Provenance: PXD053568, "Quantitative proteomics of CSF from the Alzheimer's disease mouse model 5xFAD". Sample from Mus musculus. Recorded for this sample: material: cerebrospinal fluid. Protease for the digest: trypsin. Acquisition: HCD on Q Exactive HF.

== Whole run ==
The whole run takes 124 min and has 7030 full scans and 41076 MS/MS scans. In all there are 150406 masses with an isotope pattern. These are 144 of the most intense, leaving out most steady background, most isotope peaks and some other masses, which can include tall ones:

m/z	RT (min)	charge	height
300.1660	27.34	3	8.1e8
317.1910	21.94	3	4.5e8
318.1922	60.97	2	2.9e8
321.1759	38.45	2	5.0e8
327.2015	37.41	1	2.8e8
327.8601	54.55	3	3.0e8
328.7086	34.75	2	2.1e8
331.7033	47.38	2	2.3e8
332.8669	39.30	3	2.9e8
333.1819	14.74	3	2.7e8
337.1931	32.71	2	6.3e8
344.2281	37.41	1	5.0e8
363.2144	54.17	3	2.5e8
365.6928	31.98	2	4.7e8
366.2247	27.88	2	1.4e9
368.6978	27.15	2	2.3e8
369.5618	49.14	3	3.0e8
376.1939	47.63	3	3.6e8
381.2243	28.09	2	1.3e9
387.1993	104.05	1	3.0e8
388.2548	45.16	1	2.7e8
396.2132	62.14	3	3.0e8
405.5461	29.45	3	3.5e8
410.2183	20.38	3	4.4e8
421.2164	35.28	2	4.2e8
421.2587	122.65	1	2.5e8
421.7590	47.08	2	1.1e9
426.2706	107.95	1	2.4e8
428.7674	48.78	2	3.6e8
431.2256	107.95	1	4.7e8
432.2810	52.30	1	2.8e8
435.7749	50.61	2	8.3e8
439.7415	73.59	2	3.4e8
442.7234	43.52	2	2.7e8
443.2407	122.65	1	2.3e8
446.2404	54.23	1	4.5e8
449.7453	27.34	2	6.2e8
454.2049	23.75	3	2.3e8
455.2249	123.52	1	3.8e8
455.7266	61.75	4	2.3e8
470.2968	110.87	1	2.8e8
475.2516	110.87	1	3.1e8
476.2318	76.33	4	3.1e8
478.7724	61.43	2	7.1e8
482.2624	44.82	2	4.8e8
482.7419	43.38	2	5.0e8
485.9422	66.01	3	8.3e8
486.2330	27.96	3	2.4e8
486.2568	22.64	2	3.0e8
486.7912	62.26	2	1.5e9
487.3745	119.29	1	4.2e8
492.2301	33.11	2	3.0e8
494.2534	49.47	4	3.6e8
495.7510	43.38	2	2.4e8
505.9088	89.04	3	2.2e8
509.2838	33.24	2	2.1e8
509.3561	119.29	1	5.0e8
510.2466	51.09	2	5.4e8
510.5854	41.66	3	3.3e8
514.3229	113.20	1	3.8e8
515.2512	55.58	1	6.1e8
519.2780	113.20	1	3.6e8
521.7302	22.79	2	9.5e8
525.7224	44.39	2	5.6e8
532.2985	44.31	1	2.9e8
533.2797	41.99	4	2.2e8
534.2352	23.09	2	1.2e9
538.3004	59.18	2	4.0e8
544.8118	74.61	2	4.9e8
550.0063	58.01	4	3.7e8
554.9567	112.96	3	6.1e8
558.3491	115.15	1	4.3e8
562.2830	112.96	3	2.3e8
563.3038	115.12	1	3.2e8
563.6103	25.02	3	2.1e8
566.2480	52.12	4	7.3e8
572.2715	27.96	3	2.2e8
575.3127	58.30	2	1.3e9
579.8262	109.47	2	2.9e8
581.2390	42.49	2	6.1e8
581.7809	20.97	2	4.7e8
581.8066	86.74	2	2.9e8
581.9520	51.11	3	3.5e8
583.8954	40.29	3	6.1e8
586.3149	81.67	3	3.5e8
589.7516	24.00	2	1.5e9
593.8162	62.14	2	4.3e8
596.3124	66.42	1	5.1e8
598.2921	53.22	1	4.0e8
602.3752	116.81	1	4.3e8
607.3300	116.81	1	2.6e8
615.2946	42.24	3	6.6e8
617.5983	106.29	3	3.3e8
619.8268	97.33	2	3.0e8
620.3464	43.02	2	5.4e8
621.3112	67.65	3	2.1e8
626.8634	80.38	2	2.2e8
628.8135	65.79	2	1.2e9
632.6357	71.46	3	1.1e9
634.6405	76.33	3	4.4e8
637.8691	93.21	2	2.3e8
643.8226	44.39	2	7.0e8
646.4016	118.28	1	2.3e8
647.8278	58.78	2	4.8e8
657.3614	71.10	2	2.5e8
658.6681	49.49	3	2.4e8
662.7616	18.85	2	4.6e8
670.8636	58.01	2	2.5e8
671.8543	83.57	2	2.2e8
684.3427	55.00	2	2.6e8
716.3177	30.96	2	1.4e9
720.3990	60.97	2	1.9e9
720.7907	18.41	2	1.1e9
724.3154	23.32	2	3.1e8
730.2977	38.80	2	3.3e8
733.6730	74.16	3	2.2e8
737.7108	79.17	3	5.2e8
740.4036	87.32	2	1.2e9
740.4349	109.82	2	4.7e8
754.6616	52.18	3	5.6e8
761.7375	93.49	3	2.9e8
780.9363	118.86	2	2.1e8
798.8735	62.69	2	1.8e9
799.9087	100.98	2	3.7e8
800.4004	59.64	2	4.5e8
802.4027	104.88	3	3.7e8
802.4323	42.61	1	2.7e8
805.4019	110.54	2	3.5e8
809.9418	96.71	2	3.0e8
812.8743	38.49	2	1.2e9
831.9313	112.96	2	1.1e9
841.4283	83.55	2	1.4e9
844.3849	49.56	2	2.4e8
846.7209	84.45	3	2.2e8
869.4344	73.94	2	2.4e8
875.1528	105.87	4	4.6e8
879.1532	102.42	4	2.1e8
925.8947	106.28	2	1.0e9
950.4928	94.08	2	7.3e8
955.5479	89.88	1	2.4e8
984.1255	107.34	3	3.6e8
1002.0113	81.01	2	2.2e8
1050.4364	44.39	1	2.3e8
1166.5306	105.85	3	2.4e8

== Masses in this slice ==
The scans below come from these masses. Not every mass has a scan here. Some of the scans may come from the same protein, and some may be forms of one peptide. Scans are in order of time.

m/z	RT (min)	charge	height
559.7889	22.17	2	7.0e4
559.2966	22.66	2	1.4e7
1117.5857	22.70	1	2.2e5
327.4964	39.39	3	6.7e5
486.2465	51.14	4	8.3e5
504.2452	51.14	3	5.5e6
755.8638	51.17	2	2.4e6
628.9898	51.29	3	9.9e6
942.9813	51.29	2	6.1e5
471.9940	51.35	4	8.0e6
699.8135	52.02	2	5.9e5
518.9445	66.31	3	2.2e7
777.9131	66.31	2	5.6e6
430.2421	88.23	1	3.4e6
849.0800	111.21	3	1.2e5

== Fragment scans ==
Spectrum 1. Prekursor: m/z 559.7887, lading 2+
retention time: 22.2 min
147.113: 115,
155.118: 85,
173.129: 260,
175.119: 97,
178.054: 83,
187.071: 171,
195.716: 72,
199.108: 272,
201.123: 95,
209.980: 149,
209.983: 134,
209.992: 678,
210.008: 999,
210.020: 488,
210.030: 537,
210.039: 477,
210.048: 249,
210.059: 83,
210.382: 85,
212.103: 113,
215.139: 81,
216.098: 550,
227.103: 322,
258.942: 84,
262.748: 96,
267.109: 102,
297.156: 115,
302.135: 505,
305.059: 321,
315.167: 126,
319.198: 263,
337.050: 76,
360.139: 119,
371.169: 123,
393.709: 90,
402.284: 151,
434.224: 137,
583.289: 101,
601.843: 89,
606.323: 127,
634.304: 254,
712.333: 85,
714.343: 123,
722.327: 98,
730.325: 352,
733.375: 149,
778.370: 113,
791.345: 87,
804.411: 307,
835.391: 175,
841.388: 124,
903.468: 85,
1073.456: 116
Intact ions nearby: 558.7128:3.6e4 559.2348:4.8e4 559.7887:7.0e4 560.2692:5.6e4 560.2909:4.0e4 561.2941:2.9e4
Ranked matches:
* TNVAVAEN[Deamidated]TAK	99%
Peak identities: 147.113 = y1; 201.123 = y2-NH3; 216.098 = b2; 297.156 = b3-H2O; 315.167 = b3; 319.198 = y3; 434.224 = y4; 634.304 = y6; 733.375 = y7; 804.411 = y8

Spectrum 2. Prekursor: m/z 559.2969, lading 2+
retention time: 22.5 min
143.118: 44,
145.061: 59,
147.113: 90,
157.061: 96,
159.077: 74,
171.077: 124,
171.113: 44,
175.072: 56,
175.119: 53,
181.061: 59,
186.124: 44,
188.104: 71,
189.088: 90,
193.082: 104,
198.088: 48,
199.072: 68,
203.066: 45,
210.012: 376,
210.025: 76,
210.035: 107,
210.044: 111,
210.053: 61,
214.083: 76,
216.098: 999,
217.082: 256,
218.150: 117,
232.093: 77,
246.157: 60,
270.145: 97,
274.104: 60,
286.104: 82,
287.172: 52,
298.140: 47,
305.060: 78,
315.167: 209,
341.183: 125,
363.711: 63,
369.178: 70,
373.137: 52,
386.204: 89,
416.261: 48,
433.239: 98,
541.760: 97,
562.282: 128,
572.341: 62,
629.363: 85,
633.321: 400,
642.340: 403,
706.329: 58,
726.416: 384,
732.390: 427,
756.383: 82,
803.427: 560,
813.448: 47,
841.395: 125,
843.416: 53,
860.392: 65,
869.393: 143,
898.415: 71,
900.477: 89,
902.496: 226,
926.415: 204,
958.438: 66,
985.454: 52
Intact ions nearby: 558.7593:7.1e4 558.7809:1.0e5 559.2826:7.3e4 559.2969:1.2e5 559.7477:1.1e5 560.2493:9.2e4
Against scan 1, this peptide measures about 0.98 Da lighter. Recurring here: that scan's b2, b3 and y1. Shifted by that mass: scan 1's y4 to 433.239, y6 to 633.321, y7 to 732.390, y8 to 803.427.
Ranked matches:
* TNVAVAENTAK	99%
Peak identities: 143.118 = int VA-CO; 147.113 = y1; 171.113 = int VA; 188.104 = a2; 198.088 = b2-H2O; 199.072 = b2-NH3; 216.098 = b2; 218.150 = y2; 287.172 = a3; 298.140 = b3-NH3; 315.167 = b3; 369.178 = b4-NH3; 386.204 = b4; 433.239 = y4; 562.282 = y5; 633.321 = y6; 732.390 = y7; 803.427 = y8; 902.496 = y9

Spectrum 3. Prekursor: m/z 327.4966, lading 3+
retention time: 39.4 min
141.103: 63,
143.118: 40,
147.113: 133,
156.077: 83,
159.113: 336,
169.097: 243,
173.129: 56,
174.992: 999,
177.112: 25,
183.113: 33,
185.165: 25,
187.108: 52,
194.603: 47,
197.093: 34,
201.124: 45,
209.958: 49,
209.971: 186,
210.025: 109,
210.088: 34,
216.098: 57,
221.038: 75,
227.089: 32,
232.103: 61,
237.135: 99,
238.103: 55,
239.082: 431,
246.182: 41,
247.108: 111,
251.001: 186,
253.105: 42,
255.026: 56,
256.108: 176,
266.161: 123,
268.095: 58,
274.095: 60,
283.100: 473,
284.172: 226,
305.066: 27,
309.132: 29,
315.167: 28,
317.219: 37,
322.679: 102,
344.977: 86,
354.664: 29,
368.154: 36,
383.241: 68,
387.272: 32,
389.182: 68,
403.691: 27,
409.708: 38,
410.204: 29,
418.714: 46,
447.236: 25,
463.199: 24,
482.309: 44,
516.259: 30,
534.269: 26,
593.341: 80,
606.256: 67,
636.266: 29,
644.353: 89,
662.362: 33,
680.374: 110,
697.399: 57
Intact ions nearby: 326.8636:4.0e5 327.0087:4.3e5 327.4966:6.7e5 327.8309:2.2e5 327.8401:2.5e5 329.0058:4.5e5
Ranked matches: unknown

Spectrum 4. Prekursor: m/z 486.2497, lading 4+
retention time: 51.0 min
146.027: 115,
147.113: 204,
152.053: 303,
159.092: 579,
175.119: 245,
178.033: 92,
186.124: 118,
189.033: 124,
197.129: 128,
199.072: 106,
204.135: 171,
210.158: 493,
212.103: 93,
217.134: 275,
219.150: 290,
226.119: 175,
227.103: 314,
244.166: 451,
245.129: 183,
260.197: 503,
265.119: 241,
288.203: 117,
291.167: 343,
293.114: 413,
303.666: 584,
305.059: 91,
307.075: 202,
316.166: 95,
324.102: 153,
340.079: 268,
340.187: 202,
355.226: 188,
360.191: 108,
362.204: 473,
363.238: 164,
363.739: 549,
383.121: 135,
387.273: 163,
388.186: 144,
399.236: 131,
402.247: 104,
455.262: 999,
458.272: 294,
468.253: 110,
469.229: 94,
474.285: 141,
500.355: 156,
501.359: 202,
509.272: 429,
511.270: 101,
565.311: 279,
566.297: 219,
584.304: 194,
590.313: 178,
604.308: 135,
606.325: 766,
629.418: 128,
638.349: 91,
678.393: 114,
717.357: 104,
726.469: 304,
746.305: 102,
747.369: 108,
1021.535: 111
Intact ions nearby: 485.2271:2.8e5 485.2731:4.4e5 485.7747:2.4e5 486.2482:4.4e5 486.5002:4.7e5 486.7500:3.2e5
Ranked matches:
* [Carbamidomethyl]-VFKKTSEGSWEPFASGK	35%
* VFK[Carbamidomethyl]KTSEGSWEPFASGK	15%
* VFKK[Carbamidomethyl]TSEGSWEPFASGK	15%
Peak identities (top candidate): 147.113 = y1; 159.092 = imm. W; 186.124 = y2-H2O; 204.135 = y2; 291.167 = y3; 303.666 = y6++; 316.166 = int PFA; 362.204 = y4; 509.272 = y5; 511.270 = b9++; 604.308 = b10++; 606.325 = y6; 717.357 = b12++; 1021.535 = b9

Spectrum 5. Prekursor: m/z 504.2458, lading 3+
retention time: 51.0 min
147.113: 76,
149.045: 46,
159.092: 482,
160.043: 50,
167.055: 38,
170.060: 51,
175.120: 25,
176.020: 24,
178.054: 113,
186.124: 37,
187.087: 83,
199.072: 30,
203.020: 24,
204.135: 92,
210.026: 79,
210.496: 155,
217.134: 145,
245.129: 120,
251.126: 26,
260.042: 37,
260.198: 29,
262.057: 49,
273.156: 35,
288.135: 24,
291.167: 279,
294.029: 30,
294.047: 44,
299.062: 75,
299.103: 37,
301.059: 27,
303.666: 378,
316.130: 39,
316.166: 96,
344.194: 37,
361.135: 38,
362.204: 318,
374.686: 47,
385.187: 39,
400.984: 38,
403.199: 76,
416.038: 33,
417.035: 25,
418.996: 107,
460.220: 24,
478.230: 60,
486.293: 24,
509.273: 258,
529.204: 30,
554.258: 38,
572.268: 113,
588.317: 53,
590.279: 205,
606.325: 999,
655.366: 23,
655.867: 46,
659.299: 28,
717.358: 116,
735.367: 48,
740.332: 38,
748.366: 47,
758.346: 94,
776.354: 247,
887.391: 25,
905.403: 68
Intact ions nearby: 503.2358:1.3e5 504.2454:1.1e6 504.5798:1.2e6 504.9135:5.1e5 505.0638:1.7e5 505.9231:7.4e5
Ranked matches:
* KTSEGSWEPFASGK	99%
Peak identities: 147.113 = y1; 159.092 = b3++; 186.124 = y2-H2O; 204.135 = y2; 217.134 = int PF-CO; 245.129 = int PF; 273.156 = y3-H2O; 288.135 = int WE-CO; 291.167 = y3; 303.666 = y6++; 316.130 = int WE; 316.166 = int PFA; 344.194 = y4-H2O; 361.135 = int SEGS; 362.204 = y4; 403.199 = int PFAS; 460.220 = int PFASG; 509.273 = y5; 572.268 = b6-H2O; 588.317 = y6-H2O; 590.279 = b6; 606.325 = y6; 717.358 = y7-H2O; 735.367 = y7; 748.366 = a7; 758.346 = b7-H2O; 776.354 = b7; 887.391 = b8-H2O; 905.403 = b8

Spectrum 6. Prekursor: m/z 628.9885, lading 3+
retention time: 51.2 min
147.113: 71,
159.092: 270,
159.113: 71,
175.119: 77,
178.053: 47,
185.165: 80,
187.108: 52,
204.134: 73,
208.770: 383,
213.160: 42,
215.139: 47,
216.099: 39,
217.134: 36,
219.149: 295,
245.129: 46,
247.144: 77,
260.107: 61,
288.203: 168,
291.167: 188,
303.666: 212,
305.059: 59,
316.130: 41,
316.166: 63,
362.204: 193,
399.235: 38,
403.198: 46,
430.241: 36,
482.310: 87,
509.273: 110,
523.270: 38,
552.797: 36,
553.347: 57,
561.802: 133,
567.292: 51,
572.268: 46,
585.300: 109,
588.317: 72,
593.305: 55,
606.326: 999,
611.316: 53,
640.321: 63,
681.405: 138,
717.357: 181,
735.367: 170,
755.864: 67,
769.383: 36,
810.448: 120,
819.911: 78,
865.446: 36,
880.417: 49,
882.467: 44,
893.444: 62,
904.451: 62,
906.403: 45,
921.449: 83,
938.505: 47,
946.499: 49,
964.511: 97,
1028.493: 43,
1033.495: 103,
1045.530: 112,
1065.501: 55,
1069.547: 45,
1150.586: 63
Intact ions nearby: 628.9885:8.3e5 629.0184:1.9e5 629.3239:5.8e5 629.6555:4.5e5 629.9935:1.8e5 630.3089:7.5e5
Relative to scan 5, the neutral mass is about 374.23 Da heavier. Shared peaks include that scan's y1, y2, y3, y4, y5, y6, y6++ and y7. Shifted by that mass: that scan's b6 to 964.511 (b9 here), b7 to 1150.586 (b10 here).
Ranked matches:
* VFKKTSEGSWEPFASGK	99%
Peak identities: 147.113 = y1; 159.092 = imm. W; 187.108 = y2-NH3; 204.134 = y2; 216.099 = int ASG; 217.134 = int PF-CO; 219.149 = a2; 245.129 = int PF; 247.144 = b2; 291.167 = y3; 303.666 = y6++; 316.130 = int WE; 316.166 = int PFA; 362.204 = y4; 403.198 = int PFAS; 430.241 = b8-H2O++; 509.273 = y5; 588.317 = y6-H2O; 606.326 = y6; 640.321 = b11++; 717.357 = y7-H2O; 735.367 = y7; 755.864 = y14++; 819.911 = y15++; 893.444 = y16++; 921.449 = y8; 946.499 = b9-H2O; 964.511 = b9; 1065.501 = y10; 1150.586 = b10

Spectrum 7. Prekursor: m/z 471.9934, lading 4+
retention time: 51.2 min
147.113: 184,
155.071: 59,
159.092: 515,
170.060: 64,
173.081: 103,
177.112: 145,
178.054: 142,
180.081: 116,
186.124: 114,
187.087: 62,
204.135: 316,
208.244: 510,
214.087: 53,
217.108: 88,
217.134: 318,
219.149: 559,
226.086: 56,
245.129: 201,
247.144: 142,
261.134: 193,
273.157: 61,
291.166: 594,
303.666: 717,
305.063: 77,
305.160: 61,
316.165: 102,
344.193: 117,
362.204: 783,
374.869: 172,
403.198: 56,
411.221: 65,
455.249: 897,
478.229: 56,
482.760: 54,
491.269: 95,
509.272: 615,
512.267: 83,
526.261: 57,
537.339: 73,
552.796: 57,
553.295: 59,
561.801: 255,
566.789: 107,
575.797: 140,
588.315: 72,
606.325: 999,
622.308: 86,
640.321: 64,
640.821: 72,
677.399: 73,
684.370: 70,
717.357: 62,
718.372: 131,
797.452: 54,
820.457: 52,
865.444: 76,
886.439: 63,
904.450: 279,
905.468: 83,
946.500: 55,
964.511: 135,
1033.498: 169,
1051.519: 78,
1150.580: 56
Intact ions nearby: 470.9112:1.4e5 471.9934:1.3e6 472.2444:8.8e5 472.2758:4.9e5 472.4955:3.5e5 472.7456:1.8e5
Same neutral mass as scan 6, at another charge and at about the same time. Shared peaks include scan 6's b11++, y1, y2, y3, y4, y5, y6 and y6++.
Ranked matches:
* VFKKTSEGSWEPFASGK	99%
Peak identities: 147.113 = y1; 159.092 = imm. W; 186.124 = y2-H2O; 204.135 = y2; 217.134 = int PF-CO; 219.149 = a2; 245.129 = int PF; 247.144 = b2; 273.157 = y3-H2O; 291.166 = y3; 303.666 = y6++; 316.165 = int PFA; 344.193 = y4-H2O; 362.204 = y4; 403.198 = int PFAS; 482.760 = b9++; 509.272 = y5; 566.789 = b10-H2O++; 575.797 = b10++; 588.315 = y6-H2O; 606.325 = y6; 640.321 = b11++; 640.821 = b11++ iso1; 717.357 = y7-H2O; 820.457 = b7; 946.500 = b9-H2O; 964.511 = b9

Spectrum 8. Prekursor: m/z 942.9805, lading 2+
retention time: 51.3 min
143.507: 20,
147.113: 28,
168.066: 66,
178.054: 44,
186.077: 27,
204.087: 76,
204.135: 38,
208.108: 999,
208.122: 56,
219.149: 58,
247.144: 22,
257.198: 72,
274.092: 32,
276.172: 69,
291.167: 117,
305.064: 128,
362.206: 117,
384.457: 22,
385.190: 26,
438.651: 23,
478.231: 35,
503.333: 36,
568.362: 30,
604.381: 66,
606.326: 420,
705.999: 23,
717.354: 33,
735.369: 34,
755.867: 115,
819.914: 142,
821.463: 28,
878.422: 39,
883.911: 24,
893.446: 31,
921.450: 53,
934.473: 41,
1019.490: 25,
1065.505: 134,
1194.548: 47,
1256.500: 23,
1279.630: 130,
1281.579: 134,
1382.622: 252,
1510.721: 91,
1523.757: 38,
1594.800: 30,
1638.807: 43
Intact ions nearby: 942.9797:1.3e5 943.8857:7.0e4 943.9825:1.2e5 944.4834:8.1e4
Same neutral mass as scan 7, at another charge and at about the same time. The peaks in common include scan 7's b2, y1, y2, y3, y4 and y6.
Ranked matches:
* VFKKTSEGSWEPFASGK	99%
Peak identities: 147.113 = y1; 204.135 = y2; 219.149 = a2; 247.144 = b2; 257.198 = int KK; 276.172 = int FK; 291.167 = y3; 362.206 = y4; 503.333 = b4; 604.381 = b5; 606.326 = y6; 717.354 = y7-H2O; 735.369 = y7; 755.867 = y14++; 819.914 = y15++; 893.446 = y16++; 921.450 = y8; 934.473 = precursor-NH3++; 1065.505 = y10; 1194.548 = y11; 1279.630 = b11; 1281.579 = y12; 1382.622 = y13; 1510.721 = y14; 1523.757 = b13; 1594.800 = b14; 1638.807 = y15

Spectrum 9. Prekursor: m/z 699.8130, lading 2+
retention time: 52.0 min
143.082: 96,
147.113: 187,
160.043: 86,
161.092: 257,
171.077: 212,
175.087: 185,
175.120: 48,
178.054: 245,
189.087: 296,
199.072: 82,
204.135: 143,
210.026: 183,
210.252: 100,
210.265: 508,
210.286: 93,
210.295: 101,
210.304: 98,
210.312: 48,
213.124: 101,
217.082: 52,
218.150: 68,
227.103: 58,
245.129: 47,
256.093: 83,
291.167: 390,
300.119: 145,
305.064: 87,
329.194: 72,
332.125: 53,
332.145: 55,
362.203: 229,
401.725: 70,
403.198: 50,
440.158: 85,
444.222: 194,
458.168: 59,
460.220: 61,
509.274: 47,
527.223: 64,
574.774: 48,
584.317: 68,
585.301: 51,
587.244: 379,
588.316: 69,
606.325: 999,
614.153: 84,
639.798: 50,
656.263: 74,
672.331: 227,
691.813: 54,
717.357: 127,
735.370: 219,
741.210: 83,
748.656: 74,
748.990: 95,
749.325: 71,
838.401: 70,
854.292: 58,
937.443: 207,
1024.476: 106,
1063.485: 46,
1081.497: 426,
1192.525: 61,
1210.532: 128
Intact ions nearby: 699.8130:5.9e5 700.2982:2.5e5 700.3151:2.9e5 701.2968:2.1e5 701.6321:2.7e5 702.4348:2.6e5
Relative to scan 5, this peptide measures about 112.10 Da lighter. Recurring here: scan 5's y1, y2, y3, y4, y5, y6 and y7.
Ranked matches:
* TSEGSW[Oxidation]EPFASGK	90%
Peak identities: 147.113 = y1; 161.092 = a2; 171.077 = b2-H2O; 189.087 = b2; 199.072 = int SE-H2O; 204.135 = y2; 217.082 = int SE; 227.103 = int EP; 245.129 = int PF; 291.167 = y3; 300.119 = b3-H2O; 332.125 = int W[Oxidation]E; 362.203 = y4; 403.198 = int PFAS; 460.220 = y8-H2O++; 509.274 = y5; 588.316 = y6-H2O; 606.325 = y6; 717.357 = y7-H2O; 735.370 = y7; 937.443 = y8; 1024.476 = y9; 1063.485 = y10-H2O; 1081.497 = y10; 1192.525 = y11-H2O; 1210.532 = y11

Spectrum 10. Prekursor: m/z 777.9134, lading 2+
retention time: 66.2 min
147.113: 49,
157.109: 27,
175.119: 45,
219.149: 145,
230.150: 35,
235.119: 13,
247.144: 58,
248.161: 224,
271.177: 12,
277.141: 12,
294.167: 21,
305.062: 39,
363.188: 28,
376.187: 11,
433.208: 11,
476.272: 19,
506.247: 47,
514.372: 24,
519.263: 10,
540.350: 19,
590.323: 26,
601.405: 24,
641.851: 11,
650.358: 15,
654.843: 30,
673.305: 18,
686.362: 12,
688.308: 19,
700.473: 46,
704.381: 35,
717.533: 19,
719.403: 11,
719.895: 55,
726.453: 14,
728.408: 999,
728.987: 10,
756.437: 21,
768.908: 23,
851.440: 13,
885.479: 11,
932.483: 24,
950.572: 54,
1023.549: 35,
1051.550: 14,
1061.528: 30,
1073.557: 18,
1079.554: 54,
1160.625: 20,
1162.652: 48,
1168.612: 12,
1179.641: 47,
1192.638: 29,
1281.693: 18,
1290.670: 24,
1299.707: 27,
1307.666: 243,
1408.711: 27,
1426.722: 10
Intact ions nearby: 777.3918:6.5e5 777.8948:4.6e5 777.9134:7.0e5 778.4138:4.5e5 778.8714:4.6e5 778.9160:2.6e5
Ranked matches:
* FVEGVYRVELDTK	99%
Peak identities: 147.113 = y1; 219.149 = a2; 230.150 = y2-H2O; 247.144 = b2; 248.161 = y2; 363.188 = y3; 376.187 = b3; 433.208 = b4; 476.272 = y4; 590.323 = y10++; 654.843 = y11++; 704.381 = y6; 768.908 = precursor-H2O++; 851.440 = b7; 1023.549 = y8; 1079.554 = b9; 1179.641 = y10; 1192.638 = b10; 1290.670 = y11-H2O; 1307.666 = b11; 1408.711 = b12

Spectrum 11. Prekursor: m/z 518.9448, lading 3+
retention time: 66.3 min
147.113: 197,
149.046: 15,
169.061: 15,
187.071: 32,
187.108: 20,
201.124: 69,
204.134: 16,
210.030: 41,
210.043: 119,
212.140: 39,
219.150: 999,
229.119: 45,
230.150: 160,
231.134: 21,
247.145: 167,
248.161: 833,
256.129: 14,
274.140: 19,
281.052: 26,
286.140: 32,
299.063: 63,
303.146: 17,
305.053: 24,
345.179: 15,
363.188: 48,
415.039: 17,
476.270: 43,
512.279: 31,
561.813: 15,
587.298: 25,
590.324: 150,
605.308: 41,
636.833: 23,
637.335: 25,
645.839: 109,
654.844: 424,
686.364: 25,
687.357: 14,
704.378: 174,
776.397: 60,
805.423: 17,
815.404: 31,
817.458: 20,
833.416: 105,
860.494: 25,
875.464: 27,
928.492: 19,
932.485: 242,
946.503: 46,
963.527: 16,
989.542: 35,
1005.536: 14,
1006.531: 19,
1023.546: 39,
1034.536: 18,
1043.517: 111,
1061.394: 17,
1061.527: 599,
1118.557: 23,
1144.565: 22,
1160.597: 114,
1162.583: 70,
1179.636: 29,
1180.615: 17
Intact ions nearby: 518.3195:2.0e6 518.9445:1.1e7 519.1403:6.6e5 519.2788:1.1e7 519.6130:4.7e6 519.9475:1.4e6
The same neutral mass as scan 10, at another charge and at about the same time. The peaks in common include that scan's y2, y3, y4, y6, y8, y10, y10++ and y11++.
Ranked matches:
* FVEGVYRVELDTK	99%
Peak identities: 147.113 = y1; 169.061 = int EG-H2O; 187.071 = int EG; 201.124 = int VE-CO; 219.150 = a2; 229.119 = int VE; 230.150 = y2-H2O; 231.134 = y2-NH3; 247.145 = b2; 248.161 = y2; 286.140 = int VEG; 345.179 = y3-H2O; 363.188 = y3; 476.270 = y4; 512.279 = y8++; 561.813 = y9++; 587.298 = y5-H2O; 590.324 = y10++; 645.839 = y11-H2O++; 654.844 = y11++; 687.357 = y6-NH3; 704.378 = y6; 1005.536 = y8-H2O; 1006.531 = y8-NH3; 1023.546 = y8; 1179.636 = y10

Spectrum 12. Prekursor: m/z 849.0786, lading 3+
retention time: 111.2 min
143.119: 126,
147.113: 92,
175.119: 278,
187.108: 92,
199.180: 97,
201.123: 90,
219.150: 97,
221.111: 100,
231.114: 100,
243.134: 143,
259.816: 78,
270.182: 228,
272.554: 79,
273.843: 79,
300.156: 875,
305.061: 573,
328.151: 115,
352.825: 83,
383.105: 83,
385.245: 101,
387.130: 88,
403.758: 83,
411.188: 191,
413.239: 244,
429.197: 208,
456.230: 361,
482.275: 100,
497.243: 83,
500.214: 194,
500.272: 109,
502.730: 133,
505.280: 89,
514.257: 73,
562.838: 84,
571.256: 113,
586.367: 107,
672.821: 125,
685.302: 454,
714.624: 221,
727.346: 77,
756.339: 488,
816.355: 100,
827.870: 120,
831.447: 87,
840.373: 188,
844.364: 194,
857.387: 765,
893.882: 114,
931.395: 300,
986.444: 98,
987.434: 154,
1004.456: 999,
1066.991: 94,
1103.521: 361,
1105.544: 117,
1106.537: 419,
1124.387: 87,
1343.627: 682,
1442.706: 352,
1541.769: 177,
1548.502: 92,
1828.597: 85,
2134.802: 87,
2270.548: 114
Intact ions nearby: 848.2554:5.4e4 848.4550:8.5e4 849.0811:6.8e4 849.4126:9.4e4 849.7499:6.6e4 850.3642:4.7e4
Ranked matches:
* [Formyl]-TLGISPFHEFADVVFTANDSGHR	85%
Peak identities: 175.119 = y1; 201.123 = int IS; 243.134 = b2; 300.156 = b3; 385.245 = a4; 413.239 = b4; 429.197 = y8++; 456.230 = y4; 500.272 = b5; 502.730 = y9++; 571.256 = y5; 685.302 = y6; 756.339 = y7; 857.387 = y8; 986.444 = y9-H2O; 987.434 = y9-NH3; 1004.456 = y9; 1066.991 = y19++; 1103.521 = y10; 1343.627 = b12; 1442.706 = b13; 1541.769 = b14

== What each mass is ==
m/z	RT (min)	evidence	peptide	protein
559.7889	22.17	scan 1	TNVAVAEN[Deamidated]TAK	Ecrg4
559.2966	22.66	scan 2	TNVAVAENTAK	Ecrg4
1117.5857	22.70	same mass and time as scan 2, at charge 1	TNVAVAENTAK	Ecrg4
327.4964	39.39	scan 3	unknown	-
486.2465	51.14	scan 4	[Carbamidomethyl]-VFKKTSEGSWEPFASGK (only a guess)	Ttr, if the peptide is right
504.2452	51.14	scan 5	KTSEGSWEPFASGK	Ttr
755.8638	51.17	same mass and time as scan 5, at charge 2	KTSEGSWEPFASGK	Ttr
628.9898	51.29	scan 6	VFKKTSEGSWEPFASGK	Ttr
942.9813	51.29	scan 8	VFKKTSEGSWEPFASGK	Ttr
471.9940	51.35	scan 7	VFKKTSEGSWEPFASGK	Ttr
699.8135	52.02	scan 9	TSEGSW[Oxidation]EPFASGK	Ttr
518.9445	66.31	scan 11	FVEGVYRVELDTK	Ttr
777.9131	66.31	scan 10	FVEGVYRVELDTK	Ttr
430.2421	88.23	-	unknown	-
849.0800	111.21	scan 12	[Formyl]-TLGISPFHEFADVVFTANDSGHR	Ttr

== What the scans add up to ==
- Scans 5, 6, 7, 8, 9, 10, 11 and 12: 5 peptides of Transthyretin (Ttr, P07309). These scans cover residues 52-68, 84-96 and 101-123 of its 147 residues. Scan 4 may belong here too.